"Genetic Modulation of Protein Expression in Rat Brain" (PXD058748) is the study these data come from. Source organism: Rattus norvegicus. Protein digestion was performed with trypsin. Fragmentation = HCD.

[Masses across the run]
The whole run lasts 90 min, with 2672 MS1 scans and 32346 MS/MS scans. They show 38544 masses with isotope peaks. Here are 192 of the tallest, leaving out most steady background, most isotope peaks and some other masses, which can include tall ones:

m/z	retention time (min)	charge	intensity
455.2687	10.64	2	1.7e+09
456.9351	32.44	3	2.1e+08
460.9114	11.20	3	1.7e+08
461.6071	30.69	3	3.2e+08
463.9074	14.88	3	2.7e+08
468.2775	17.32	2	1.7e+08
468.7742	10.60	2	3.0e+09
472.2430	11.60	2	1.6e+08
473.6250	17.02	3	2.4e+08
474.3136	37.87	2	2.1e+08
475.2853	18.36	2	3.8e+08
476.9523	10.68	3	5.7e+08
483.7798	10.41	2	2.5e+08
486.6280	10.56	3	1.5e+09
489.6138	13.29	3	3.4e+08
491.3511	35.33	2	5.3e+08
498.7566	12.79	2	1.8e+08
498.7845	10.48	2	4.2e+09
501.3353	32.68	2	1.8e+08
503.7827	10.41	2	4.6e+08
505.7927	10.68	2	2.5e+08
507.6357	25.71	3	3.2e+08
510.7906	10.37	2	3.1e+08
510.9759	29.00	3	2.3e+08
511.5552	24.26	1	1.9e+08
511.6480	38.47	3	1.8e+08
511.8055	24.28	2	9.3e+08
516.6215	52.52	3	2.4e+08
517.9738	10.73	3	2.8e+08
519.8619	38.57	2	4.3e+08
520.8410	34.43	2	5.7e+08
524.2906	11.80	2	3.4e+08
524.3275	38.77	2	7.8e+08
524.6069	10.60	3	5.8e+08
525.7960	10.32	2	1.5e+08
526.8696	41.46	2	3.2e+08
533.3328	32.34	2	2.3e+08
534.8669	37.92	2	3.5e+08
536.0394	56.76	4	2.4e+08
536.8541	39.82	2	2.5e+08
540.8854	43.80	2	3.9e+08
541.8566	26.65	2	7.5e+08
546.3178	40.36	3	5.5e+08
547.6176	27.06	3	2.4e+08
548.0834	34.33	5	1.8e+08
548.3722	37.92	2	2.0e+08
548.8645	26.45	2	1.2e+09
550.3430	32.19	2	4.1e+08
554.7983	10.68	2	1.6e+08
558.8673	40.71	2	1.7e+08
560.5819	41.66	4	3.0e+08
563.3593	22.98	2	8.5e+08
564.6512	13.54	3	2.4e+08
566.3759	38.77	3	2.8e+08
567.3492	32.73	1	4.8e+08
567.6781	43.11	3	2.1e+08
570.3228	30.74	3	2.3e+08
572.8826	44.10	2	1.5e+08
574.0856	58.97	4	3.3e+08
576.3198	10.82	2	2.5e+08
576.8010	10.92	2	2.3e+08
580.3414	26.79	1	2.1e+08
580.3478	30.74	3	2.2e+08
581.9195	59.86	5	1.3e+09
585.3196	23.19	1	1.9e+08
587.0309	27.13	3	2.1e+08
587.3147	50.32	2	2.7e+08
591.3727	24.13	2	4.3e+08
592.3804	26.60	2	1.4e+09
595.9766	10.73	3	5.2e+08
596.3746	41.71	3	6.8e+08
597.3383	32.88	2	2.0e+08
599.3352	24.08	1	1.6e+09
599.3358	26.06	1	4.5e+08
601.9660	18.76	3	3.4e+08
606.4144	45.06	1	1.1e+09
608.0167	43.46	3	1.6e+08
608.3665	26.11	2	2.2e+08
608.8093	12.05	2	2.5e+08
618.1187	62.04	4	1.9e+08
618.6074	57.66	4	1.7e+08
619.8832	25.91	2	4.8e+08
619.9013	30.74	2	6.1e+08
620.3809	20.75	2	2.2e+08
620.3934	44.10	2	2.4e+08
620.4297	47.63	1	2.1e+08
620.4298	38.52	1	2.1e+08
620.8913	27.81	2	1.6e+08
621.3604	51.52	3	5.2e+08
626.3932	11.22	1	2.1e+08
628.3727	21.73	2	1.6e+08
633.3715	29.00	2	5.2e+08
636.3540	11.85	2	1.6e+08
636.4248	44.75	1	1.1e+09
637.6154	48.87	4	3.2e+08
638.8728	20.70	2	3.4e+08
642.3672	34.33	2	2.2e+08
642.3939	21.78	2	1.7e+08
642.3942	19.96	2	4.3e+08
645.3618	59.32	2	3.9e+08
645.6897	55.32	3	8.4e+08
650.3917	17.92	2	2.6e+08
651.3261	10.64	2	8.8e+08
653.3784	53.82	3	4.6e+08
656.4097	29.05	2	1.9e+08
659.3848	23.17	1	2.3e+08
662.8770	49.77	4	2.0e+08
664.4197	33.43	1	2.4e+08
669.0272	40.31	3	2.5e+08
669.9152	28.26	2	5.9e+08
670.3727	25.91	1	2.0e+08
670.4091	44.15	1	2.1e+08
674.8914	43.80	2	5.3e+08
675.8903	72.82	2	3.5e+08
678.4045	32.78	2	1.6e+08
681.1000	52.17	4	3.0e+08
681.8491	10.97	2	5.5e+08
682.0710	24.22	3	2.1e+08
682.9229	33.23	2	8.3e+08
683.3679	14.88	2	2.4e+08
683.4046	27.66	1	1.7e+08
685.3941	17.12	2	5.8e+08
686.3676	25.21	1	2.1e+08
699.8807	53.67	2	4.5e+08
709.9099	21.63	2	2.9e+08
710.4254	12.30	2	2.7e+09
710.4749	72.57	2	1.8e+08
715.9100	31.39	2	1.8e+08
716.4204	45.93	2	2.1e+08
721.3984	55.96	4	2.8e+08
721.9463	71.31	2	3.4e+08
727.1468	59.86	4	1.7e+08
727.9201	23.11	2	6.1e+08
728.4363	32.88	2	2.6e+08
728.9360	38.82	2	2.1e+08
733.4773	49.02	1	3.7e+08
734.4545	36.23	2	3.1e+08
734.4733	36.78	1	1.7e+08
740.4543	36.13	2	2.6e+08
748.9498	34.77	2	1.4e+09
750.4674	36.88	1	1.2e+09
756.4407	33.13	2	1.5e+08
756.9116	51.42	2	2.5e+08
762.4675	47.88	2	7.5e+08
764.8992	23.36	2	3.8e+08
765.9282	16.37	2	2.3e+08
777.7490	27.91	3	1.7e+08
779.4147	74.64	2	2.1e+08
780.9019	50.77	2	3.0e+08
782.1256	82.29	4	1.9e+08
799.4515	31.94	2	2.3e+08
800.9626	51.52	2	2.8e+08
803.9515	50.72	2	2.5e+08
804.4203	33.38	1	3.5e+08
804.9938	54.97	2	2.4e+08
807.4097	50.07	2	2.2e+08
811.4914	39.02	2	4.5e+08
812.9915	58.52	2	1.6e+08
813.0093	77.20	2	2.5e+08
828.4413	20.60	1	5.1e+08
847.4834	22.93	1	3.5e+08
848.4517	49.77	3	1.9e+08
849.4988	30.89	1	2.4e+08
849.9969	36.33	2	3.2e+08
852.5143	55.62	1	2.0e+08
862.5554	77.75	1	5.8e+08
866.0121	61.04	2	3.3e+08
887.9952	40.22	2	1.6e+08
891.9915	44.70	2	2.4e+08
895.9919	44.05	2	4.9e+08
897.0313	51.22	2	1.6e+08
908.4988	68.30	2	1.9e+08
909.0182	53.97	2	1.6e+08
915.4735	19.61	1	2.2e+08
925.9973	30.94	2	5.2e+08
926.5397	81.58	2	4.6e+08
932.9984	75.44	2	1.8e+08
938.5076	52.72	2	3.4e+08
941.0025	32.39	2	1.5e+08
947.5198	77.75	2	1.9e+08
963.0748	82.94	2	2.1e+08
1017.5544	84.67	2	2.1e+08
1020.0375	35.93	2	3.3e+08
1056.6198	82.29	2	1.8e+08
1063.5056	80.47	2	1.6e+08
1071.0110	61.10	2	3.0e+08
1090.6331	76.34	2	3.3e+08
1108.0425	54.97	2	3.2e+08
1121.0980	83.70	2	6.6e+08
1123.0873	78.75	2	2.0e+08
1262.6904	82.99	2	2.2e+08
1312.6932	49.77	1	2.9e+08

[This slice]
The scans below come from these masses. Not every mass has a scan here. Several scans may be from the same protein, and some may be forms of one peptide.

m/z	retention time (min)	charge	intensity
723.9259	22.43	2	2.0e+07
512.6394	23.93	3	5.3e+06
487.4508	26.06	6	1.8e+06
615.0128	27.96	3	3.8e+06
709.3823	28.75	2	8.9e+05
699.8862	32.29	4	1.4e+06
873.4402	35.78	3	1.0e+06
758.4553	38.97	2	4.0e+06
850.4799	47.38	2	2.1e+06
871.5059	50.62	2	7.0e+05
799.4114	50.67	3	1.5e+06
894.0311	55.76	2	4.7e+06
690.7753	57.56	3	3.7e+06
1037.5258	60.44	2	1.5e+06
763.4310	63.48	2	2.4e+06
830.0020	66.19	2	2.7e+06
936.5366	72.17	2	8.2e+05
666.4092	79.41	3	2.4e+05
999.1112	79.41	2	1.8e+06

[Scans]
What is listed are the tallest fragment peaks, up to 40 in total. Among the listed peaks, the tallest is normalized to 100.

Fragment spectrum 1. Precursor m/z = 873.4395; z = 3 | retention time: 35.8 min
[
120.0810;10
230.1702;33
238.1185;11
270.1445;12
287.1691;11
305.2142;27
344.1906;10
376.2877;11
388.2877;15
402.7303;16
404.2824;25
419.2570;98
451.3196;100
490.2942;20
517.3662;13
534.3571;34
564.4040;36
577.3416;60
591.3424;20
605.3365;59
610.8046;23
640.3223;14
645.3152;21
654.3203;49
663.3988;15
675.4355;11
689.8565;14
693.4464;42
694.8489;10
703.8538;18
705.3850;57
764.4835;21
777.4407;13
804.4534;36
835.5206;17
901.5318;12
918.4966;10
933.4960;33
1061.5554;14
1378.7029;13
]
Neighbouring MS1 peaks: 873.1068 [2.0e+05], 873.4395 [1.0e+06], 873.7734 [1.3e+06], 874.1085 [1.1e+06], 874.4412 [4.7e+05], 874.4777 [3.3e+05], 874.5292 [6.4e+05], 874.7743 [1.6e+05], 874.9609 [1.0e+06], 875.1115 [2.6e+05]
Fragment annotation: 451.3196 y(1) +K(tmtpro) | 419.2570 b(1) +(tmtpro)-N | 918.4966 b(5) | 610.8046 b(8)(2+) +MGN | 654.3203 b(9)(2+) +S | 703.8538 b(10)(2+) +V | 534.3571 y(2)-CH4SO | 663.3988 y(3)-CH4SO | 777.4407 y(4)-CH4SO | 645.3152 b(9)-H2O(2+) | 694.8489 b(10)-H2O(2+) | 305.2142 tag ion
Call: (tmtpro)-NRDVEMGNSVIEENEM(ox)K(tmtpro)
Est. probability: 0.90
Other candidates: none in contention

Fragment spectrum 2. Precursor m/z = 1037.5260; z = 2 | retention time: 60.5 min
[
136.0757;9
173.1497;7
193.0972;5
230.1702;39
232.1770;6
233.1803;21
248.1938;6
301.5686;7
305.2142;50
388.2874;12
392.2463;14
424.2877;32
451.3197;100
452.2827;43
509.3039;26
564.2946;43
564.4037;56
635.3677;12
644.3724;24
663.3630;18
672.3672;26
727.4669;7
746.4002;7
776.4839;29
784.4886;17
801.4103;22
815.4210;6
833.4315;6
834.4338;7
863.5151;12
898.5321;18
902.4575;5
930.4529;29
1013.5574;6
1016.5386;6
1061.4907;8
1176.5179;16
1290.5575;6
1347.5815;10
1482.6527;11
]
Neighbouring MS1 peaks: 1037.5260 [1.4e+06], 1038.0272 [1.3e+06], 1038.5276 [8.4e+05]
Fragment annotation: 451.3197 y(1) +K(tmtpro) | 564.4037 y(2) +L | 727.4669 y(3) +Y | 784.4886 y(4) +G | 898.5321 y(5) +N | 1013.5574 y(6) +D | 452.2827 b(1) +(tmtpro)-F | 509.3039 b(2) +G | 672.3672 b(3) +Y | 801.4103 b(4) +E | 930.4529 b(5) +E | 1061.4907 b(6) +M | 1176.5179 b(7) +D | 1290.5575 b(8) +N | 1347.5815 b(9) +G | 564.2946 y(7)-NH3(2+) | 424.2877 a(1) | 644.3724 a(3) | 902.4575 a(5) | 136.0757 immonium Y | 305.2142 tag ion
Call: (tmtpro)-FGYEEMDNGYLK(tmtpro)
Est. probability: 0.99
Other candidates: none in contention

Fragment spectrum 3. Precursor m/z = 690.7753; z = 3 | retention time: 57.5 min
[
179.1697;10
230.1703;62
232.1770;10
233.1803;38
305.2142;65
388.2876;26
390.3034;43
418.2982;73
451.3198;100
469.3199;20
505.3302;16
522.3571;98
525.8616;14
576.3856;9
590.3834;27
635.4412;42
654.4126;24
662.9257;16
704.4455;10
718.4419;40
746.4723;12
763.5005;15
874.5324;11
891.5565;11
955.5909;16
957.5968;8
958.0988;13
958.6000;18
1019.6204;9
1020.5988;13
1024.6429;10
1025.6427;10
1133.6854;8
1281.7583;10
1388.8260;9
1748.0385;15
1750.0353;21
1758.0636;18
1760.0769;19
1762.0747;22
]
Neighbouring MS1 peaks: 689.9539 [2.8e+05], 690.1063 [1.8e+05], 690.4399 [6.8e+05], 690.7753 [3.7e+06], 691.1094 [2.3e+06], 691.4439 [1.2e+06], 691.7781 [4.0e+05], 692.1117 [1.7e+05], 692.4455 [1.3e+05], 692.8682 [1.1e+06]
Fragment annotation: 451.3198 y(1) +K(tmtpro) | 522.3571 y(2) +A | 635.4412 y(3) +L | 763.5005 y(4) +Q | 891.5565 y(5) +Q | 1020.5988 y(6) +E | 1133.6854 y(7) +L | 418.2982 b(1) +(tmtpro)-I | 505.3302 b(2) +S | 469.3199 b(3)(2+) +K(tmtpro) | 525.8616 b(4)(2+) +L | 590.3834 b(5)(2+) +E | 654.4126 b(6)(2+) +Q | 718.4419 b(7)(2+) +Q | 746.4723 y(4)-NH3 | 874.5324 y(5)-NH3 | 390.3034 a(1) | 305.2142 tag ion
Call: (tmtpro)-ISK(tmtpro)LEQQLAK(tmtpro)
Est. probability: 0.99
Other candidates: none in contention

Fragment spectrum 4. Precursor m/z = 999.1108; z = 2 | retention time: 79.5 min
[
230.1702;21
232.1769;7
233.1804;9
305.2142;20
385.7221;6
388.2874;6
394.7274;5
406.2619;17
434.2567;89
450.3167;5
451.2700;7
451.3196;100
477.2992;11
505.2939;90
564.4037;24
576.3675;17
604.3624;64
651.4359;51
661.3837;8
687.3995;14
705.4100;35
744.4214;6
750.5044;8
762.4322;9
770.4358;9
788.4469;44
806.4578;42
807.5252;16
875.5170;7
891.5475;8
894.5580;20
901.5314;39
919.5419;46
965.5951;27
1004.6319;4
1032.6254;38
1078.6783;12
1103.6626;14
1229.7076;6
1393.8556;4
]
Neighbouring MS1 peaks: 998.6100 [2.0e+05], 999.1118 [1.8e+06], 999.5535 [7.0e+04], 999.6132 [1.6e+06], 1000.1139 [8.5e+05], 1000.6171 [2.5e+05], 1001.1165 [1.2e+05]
Fragment annotation: 451.3196 y(1) +K(tmtpro) | 564.4037 y(2) +I | 651.4359 y(3) +S | 750.5044 y(4) +V | 807.5252 y(5) +G | 894.5580 y(6) +S | 965.5951 y(7) +A | 1078.6783 y(8) +I | 1393.8556 y(11) +TTL | 434.2567 b(1) +(tmtpro)-E | 505.2939 b(2) +A | 604.3624 b(3) +V | 705.4100 b(4) +T | 806.4578 b(5) +T | 919.5419 b(6) +L | 1032.6254 b(7) +I | 1103.6626 b(8) +A | 687.3995 b(4)-H2O | 788.4469 b(5)-H2O | 901.5314 b(6)-H2O | 1229.7076 b(10)-H2O | 406.2619 a(1) | 477.2992 a(2) | 576.3675 a(3) | 891.5475 a(6) | 1004.6319 a(7) | 305.2142 tag ion
Call: (tmtpro)-EAVTTLIASGVSIK(tmtpro)
Est. probability: 0.99
Other candidates: none in contention

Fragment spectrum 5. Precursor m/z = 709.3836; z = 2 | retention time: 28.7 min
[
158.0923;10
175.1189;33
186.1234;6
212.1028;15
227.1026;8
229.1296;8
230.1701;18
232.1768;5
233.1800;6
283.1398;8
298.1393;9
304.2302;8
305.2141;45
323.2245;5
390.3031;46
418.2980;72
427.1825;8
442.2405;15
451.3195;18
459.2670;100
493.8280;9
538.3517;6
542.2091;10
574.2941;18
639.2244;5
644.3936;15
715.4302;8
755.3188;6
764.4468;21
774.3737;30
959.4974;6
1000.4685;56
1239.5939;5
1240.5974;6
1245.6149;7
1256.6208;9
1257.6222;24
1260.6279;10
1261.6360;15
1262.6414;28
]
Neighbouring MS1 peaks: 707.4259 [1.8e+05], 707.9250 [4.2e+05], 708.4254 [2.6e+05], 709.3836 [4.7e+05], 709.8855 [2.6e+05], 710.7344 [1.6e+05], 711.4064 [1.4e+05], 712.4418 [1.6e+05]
Fragment annotation: 175.1189 y(1) +R | 459.2670 y(4) +NVA | 574.2941 y(5) +D | 774.3737 y(7) +AE | 1000.4685 y(9) +PE | 418.2980 b(1) +(tmtpro)-L | 644.3936 b(3) +PE | 715.4302 b(4) +A | 959.4974 b(6) +ED | 158.0923 y(1)-NH3 | 229.1296 y(2)-NH3 | 442.2405 y(4)-NH3 | 390.3031 a(1) | 227.1026 internal PE | 298.1393 internal PEA | 427.1825 internal PEAE | 542.2091 internal PEAED | 305.2141 tag ion
Call: (tmtpro)-LPEAEDNVAR
Est. probability: 0.99
Other candidates: none in contention

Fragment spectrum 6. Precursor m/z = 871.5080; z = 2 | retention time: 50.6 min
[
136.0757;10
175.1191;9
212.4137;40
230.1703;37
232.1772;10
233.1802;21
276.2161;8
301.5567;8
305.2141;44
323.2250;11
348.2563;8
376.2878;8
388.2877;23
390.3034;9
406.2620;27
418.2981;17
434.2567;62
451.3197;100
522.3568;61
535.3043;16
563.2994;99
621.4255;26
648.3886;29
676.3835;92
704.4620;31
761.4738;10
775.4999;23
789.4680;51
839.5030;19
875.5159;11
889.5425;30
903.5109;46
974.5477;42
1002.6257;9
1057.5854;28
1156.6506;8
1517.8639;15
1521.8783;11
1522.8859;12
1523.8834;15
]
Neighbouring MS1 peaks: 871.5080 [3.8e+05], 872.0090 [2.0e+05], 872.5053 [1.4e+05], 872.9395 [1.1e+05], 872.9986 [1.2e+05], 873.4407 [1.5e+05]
Fragment annotation: 451.3197 y(1) +K(tmtpro) | 522.3568 y(2) +A | 621.4255 y(3) +V | 839.5030 y(5) +AM(ox) | 434.2567 b(1) +(tmtpro)-E | 563.2994 b(2) +E | 676.3835 b(3) +L | 789.4680 b(4) +L | 903.5109 b(5) +N | 974.5477 b(6) +A | 704.4620 y(4)-CH4SO | 775.4999 y(5)-CH4SO | 889.5425 y(6)-CH4SO | 1002.6257 y(7)-CH4SO | 1057.5854 b(7)-CH4SO | 1156.6506 b(8)-CH4SO | 406.2620 a(1) | 535.3043 a(2) | 648.3886 a(3) | 761.4738 a(4) | 875.5159 a(5) | 305.2141 tag ion
Call: (tmtpro)-EELLNAM(ox)VAK(tmtpro)
Est. probability: 0.99
Other candidates: none in contention

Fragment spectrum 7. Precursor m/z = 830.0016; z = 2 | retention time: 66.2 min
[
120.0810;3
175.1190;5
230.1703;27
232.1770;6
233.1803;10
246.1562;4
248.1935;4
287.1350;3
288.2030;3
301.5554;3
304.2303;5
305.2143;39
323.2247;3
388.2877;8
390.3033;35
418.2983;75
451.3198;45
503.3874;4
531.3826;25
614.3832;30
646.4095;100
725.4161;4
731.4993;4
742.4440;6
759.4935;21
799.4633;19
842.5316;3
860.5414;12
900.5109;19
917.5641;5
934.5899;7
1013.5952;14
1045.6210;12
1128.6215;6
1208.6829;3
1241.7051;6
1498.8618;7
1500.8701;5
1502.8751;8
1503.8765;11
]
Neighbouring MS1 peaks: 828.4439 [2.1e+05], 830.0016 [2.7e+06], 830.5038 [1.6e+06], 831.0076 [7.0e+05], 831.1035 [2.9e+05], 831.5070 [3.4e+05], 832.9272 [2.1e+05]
Fragment annotation: 451.3198 y(1) +K(tmtpro) | 614.3832 y(2) +Y | 742.4440 y(3) +Q | 799.4633 y(4) +G | 900.5109 y(5) +T | 1013.5952 y(6) +I | 1128.6215 y(7) +D | 1241.7051 y(8) +L | 418.2983 b(1) +(tmtpro)-L | 531.3826 b(2) +L | 646.4095 b(3) +D | 759.4935 b(4) +I | 860.5414 b(5) +T | 917.5641 b(6) +G | 1045.6210 b(7) +Q | 1208.6829 b(8) +Y | 725.4161 y(3)-NH3 | 842.5316 b(5)-H2O | 390.3033 a(1) | 503.3874 a(2) | 731.4993 a(4) | 287.1350 internal TGQ | 305.2143 tag ion
Call: (tmtpro)-LLDITGQYK(tmtpro)
Est. probability: 0.99
Other candidates: none in contention

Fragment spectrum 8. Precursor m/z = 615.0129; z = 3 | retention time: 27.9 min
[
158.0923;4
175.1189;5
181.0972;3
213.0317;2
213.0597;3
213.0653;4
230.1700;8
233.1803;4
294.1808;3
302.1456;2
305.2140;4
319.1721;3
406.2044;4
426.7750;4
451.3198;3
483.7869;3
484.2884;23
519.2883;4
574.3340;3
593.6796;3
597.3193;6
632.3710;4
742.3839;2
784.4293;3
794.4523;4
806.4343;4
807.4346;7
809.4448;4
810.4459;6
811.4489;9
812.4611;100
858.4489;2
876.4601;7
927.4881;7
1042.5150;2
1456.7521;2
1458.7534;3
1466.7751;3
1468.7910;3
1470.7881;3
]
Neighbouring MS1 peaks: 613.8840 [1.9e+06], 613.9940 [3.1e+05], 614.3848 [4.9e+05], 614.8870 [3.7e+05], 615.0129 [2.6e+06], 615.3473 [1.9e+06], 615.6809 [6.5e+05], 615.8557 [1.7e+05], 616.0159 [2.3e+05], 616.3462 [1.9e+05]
Fragment annotation: 175.1189 y(1) +R | 319.1721 y(3) +SG | 406.2044 y(4) +S | 519.2883 y(5) +L | 632.3710 y(6) +L | 876.4601 y(8) +PM(ox) | 426.7750 b(2)(2+) +(tmtpro)-K(tmtpro)D | 484.2884 b(3)(2+) +D | 158.0923 y(1)-NH3 | 302.1456 y(3)-NH3 | 812.4611 y(8)-CH4SO | 858.4489 y(8)-H2O | 927.4881 y(9)-CH4SO | 1042.5150 y(10)-CH4SO | 593.6796 prec-CH4SO(3+) | 305.2140 tag ion
Call: (tmtpro)-K(tmtpro)DDPM(ox)LLSSGR
Est. probability: 0.99
Other candidates: none in contention

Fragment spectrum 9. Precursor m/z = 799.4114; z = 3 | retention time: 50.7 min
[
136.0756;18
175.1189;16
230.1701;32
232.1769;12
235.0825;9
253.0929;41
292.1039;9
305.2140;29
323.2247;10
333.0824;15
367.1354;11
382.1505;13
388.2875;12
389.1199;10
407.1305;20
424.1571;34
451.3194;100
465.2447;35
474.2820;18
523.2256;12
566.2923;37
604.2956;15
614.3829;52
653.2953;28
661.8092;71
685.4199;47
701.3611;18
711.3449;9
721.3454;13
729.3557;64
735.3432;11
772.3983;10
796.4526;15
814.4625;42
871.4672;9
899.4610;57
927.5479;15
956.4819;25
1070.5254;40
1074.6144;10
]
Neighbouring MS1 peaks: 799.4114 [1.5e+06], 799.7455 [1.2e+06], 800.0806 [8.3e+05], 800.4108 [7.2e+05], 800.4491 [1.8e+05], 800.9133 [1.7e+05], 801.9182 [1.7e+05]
Fragment annotation: 451.3194 y(1) +K(tmtpro) | 614.3829 y(2) +Y | 685.4199 y(3) +A | 814.4625 y(4) +E | 927.5479 y(5) +I | 1074.6144 y(6) +F | 465.2447 b(1) +(tmtpro)-C(cam) | 566.2923 b(2) +T | 729.3557 b(3) +Y | 899.4610 b(5) +AV | 956.4819 b(6) +G | 1070.5254 b(7) +N | 604.2956 b(8)(2+) +H | 661.8092 b(9)(2+) +D | 735.3432 b(10)(2+) +F | 796.4526 y(4)-H2O | 711.3449 b(3)-H2O | 653.2953 b(9)-NH3(2+) | 701.3611 a(3) | 871.4672 a(5) | 253.0929 internal HD | 367.1354 internal NHD | 424.1571 internal GNHD | 136.0756 immonium Y | 305.2140 tag ion
Call: (tmtpro)-C(cam)TYAVGNHDFIEAYK(tmtpro)
Est. probability: 0.99
Other candidates: none in contention

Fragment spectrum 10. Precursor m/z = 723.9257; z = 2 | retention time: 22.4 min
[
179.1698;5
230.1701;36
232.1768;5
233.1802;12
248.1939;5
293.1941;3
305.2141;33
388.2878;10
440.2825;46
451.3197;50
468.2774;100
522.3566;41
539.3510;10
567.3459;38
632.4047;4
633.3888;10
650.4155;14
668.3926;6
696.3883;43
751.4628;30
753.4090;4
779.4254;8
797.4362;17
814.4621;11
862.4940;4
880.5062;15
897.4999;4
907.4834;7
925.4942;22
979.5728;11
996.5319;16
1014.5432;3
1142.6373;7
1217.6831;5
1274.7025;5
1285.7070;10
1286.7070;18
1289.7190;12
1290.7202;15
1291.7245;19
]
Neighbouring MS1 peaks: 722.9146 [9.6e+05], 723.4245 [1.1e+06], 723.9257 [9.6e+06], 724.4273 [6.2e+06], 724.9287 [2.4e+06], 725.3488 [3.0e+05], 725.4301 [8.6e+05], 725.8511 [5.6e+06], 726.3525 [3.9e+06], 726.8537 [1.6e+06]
Fragment annotation: 451.3197 y(1) +K(tmtpro) | 522.3566 y(2) +A | 650.4155 y(3) +Q | 751.4628 y(4) +T | 880.5062 y(5) +E | 979.5728 y(6) +V | 468.2774 b(1) +(tmtpro)-Y | 567.3459 b(2) +V | 696.3883 b(3) +E | 797.4362 b(4) +T | 925.4942 b(5) +Q | 996.5319 b(6) +A | 632.4047 y(3)-H2O | 633.3888 y(3)-NH3 | 862.4940 y(5)-H2O | 779.4254 b(4)-H2O | 907.4834 b(5)-H2O | 440.2825 a(1) | 539.3510 a(2) | 668.3926 a(3) | 897.4999 a(5) | 305.2141 tag ion
Call: (tmtpro)-YVETQAK(tmtpro)
Est. probability: 0.99
Other candidates: none in contention

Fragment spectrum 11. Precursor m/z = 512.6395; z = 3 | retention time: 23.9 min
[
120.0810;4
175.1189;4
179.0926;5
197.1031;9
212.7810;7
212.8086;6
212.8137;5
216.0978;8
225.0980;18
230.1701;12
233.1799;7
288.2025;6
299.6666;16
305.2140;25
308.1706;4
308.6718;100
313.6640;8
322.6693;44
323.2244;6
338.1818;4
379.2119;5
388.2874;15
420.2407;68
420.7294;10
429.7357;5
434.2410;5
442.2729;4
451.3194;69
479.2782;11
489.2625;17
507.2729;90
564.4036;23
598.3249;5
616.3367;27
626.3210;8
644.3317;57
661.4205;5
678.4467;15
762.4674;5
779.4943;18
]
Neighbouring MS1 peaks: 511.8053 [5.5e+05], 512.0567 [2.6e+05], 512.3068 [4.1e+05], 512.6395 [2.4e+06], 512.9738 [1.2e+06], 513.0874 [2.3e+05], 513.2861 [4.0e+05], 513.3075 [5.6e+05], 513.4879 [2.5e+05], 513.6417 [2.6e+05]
Fragment annotation: 451.3194 y(1) +K(tmtpro) | 564.4036 y(2) +L | 678.4467 y(3) +N | 779.4943 y(4) +T | 420.2407 b(1) +(tmtpro)-D | 507.2729 b(2) +S | 644.3317 b(3) +H | 322.6693 b(3)(2+) | 379.2119 b(4)(2+) +I | 429.7357 b(5)(2+) +T | 661.4205 y(3)-NH3 | 762.4674 y(4)-NH3 | 489.2625 b(2)-H2O | 626.3210 b(3)-H2O | 313.6640 b(3)-H2O(2+) | 420.7294 b(5)-H2O(2+) | 479.2782 a(2) | 616.3367 a(3) | 197.1031 internal SH-CO | 216.0978 internal TN | 225.0980 internal SH | 338.1818 internal SHI | 305.2140 tag ion
Call: (tmtpro)-DSHITNLK(tmtpro)
Est. probability: 0.99
Other candidates: none in contention

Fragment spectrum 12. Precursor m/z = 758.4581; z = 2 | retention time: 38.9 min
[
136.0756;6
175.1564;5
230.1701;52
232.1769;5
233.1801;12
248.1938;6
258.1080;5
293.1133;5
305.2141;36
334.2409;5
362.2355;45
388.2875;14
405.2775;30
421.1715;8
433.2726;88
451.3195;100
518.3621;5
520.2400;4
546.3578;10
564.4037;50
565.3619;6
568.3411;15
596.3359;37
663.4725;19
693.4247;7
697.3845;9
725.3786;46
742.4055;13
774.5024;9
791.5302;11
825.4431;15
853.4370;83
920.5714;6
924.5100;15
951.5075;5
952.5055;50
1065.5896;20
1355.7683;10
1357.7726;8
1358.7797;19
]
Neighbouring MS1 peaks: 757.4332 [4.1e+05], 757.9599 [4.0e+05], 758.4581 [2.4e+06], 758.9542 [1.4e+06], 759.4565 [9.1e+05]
Fragment annotation: 451.3195 y(1) +K(tmtpro) | 564.4037 y(2) +I | 663.4725 y(3) +V | 791.5302 y(4) +Q | 920.5714 y(5) +E | 362.2355 b(1) +(tmtpro)-G | 433.2726 b(2) +A | 596.3359 b(3) +Y | 725.3786 b(4) +E | 853.4370 b(5) +Q | 952.5055 b(6) +V | 1065.5896 b(7) +I | 774.5024 y(4)-NH3 | 334.2409 a(1) | 405.2775 a(2) | 568.3411 a(3) | 697.3845 a(4) | 825.4431 a(5) | 924.5100 a(6) | 258.1080 internal EQ | 293.1133 internal YE | 421.1715 internal YEQ | 520.2400 internal YEQV | 136.0756 immonium Y | 305.2141 tag ion
Call: (tmtpro)-GAYEQVIK(tmtpro)
Est. probability: 0.95
Other candidates: none in contention

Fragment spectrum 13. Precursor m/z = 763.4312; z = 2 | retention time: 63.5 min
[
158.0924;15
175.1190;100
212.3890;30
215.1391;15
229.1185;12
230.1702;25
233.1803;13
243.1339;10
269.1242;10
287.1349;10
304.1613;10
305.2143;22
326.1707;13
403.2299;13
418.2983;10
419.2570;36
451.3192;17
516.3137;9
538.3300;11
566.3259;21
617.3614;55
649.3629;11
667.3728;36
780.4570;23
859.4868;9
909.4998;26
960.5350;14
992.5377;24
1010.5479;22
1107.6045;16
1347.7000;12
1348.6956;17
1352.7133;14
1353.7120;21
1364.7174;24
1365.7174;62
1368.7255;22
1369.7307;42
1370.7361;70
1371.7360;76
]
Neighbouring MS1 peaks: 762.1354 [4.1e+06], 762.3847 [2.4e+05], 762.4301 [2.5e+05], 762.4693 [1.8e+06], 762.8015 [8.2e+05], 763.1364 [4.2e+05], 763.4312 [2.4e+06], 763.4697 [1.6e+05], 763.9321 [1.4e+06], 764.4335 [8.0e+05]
Fragment annotation: 175.1190 y(1) +R | 304.1613 y(2) +E | 403.2299 y(3) +V | 516.3137 y(4) +I | 617.3614 y(5) +T | 859.4868 y(7) +LE | 960.5350 y(8) +T | 1107.6045 y(9) +F | 419.2570 b(1) +(tmtpro)-N | 566.3259 b(2) +F | 667.3728 b(3) +T | 780.4570 b(4) +L | 909.4998 b(5) +E | 1010.5479 b(6) +T | 158.0924 y(1)-NH3 | 287.1349 y(2)-NH3 | 649.3629 b(3)-H2O | 992.5377 b(6)-H2O | 538.3300 a(2) | 215.1391 internal TL | 229.1185 internal VE | 243.1339 internal LE | 305.2143 tag ion
Call: (tmtpro)-NFTLETIVER
Est. probability: 0.99
Other candidates: none in contention

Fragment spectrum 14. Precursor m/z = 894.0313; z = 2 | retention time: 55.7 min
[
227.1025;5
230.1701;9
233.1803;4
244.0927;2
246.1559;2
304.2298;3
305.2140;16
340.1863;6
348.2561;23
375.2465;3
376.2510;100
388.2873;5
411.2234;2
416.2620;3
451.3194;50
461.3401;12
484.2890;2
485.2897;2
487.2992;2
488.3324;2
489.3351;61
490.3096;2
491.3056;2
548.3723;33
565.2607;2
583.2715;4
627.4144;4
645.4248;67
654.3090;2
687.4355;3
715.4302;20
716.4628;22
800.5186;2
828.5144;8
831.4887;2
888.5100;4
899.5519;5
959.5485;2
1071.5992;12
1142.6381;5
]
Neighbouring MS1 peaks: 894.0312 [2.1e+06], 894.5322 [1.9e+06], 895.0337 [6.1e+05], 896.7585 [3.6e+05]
Fragment annotation: 451.3194 y(1) +K(tmtpro) | 548.3723 y(2) +P | 645.4248 y(3) +P | 716.4628 y(4) +A | 831.4887 y(5) +D | 888.5100 y(6) +G | 959.5485 y(7) +A | 376.2510 b(1) +(tmtpro)-A | 489.3351 b(2) +L | 715.4302 b(4) +PE | 828.5144 b(5) +L | 899.5519 b(6) +A | 1071.5992 b(8) +GD | 1142.6381 b(9) +A | 627.4144 y(3)-H2O | 348.2561 a(1) | 461.3401 a(2) | 687.4355 a(4) | 800.5186 a(5) | 227.1025 internal PE | 244.0927 internal AGD | 340.1863 internal LPE | 411.2234 internal PELA | 583.2715 internal PELAGD | 305.2140 tag ion
Call: (tmtpro)-ALPELAGDAPPK(tmtpro)
Est. probability: 0.99
Other candidates: none in contention

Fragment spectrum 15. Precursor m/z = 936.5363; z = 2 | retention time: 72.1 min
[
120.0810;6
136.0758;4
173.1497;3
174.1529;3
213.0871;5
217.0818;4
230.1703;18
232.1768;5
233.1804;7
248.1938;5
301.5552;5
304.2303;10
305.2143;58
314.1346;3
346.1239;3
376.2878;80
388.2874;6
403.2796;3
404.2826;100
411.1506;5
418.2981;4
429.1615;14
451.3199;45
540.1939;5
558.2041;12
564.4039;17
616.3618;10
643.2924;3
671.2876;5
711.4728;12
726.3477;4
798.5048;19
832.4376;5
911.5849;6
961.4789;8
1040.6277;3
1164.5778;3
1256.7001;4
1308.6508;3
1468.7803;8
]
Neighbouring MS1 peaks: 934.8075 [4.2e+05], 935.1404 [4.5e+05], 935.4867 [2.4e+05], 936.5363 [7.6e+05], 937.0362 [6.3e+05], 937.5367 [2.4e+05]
Fragment annotation: 451.3199 y(1) +K(tmtpro) | 564.4039 y(2) +L | 711.4728 y(3) +F | 798.5048 y(4) +S | 911.5849 y(5) +I | 1040.6277 y(6) +E | 1256.7001 y(8) +TD | 1468.7803 y(10) +PD | 404.2826 b(1) +(tmtpro)-V | 616.3618 b(3) +PD | 832.4376 b(5) +TD | 961.4789 b(6) +E | 1308.6508 b(9) +ISF | 376.2878 a(1) | 213.0871 internal PD | 217.0818 internal DT | 314.1346 internal PDT | 346.1239 internal TDE | 429.1615 internal PDTD | 558.2041 internal PDTDE | 671.2876 internal PDTDEI | 120.0810 immonium F | 305.2143 tag ion
Call: (tmtpro)-VPDTDEISFLK(tmtpro)
Est. probability: 0.99
Other candidates: none in contention

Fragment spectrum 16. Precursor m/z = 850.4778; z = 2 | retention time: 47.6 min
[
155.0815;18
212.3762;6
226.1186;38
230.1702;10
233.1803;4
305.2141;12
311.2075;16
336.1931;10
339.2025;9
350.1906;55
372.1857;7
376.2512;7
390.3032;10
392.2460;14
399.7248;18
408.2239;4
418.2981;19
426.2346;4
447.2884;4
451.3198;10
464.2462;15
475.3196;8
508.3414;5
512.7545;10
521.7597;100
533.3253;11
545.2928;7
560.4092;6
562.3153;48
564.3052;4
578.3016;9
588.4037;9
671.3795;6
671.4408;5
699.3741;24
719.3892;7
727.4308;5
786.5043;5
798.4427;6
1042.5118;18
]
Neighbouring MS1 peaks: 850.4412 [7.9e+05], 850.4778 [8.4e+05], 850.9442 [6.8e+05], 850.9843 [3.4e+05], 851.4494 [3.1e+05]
Fragment annotation: 451.3198 y(1) +K(tmtpro) | 727.4308 y(3) +FE | 392.2460 b(1) +(tmtpro)-S | 305.2141 tag ion
Call: (tmtpro)-SPEQNLFEK(tmtpro)
Est. probability: 0.90
Other candidates: none in contention

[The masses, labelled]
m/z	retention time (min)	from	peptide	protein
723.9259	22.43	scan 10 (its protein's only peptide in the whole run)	(tmtpro)-YVETQAK(tmtpro)	Eif3k (rests on one peptide)
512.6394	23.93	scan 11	(tmtpro)-DSHITNLK(tmtpro)	Coro7
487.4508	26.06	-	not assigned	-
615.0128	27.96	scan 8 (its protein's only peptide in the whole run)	(tmtpro)-K(tmtpro)DDPM(ox)LLSSGR	Pcmt1 (rests on one peptide)
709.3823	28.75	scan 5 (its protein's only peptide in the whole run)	(tmtpro)-LPEAEDNVAR	Frmpd4 (rests on one peptide)
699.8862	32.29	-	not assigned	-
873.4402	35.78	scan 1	(tmtpro)-NRDVEMGNSVIEENEM(ox)K(tmtpro)	Slc1a3
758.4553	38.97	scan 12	(tmtpro)-GAYEQVIK(tmtpro)	Atp2c1
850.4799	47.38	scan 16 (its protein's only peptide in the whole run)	(tmtpro)-SPEQNLFEK(tmtpro)	Panx2 (rests on one peptide)
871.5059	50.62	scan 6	(tmtpro)-EELLNAM(ox)VAK(tmtpro)	Coro7
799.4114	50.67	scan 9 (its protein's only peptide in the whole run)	(tmtpro)-C(cam)TYAVGNHDFIEAYK(tmtpro)	Pcid2 (rests on one peptide)
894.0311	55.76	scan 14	(tmtpro)-ALPELAGDAPPK(tmtpro)	Vps37c
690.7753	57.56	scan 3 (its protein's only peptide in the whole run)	(tmtpro)-ISK(tmtpro)LEQQLAK(tmtpro)	Coro1c (rests on one peptide)
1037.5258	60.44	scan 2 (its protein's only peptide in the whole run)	(tmtpro)-FGYEEMDNGYLK(tmtpro)	Acox1 (rests on one peptide)
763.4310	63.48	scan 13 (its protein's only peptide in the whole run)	(tmtpro)-NFTLETIVER	Trim36 (rests on one peptide)
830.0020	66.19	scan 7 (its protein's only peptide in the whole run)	(tmtpro)-LLDITGQYK(tmtpro)	Slc16a7 (rests on one peptide)
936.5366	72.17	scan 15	(tmtpro)-VPDTDEISFLK(tmtpro)	Rasa1
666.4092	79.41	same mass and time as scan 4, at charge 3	(tmtpro)-EAVTTLIASGVSIK(tmtpro)	Atp2c1
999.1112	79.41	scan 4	(tmtpro)-EAVTTLIASGVSIK(tmtpro)	Atp2c1

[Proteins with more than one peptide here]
- Scans 4 and 12: 2 peptides of Calcium-transporting ATPase type 2C member 1 (Atp2c1, Q64566). These scans cover residues 481-488 and 554-567 of its 919 residues.
- Scans 6 and 11: 2 peptides of Coronin-7 (Coro7, O35828). These scans cover residues 481-488 and 891-900 of its 922 residues.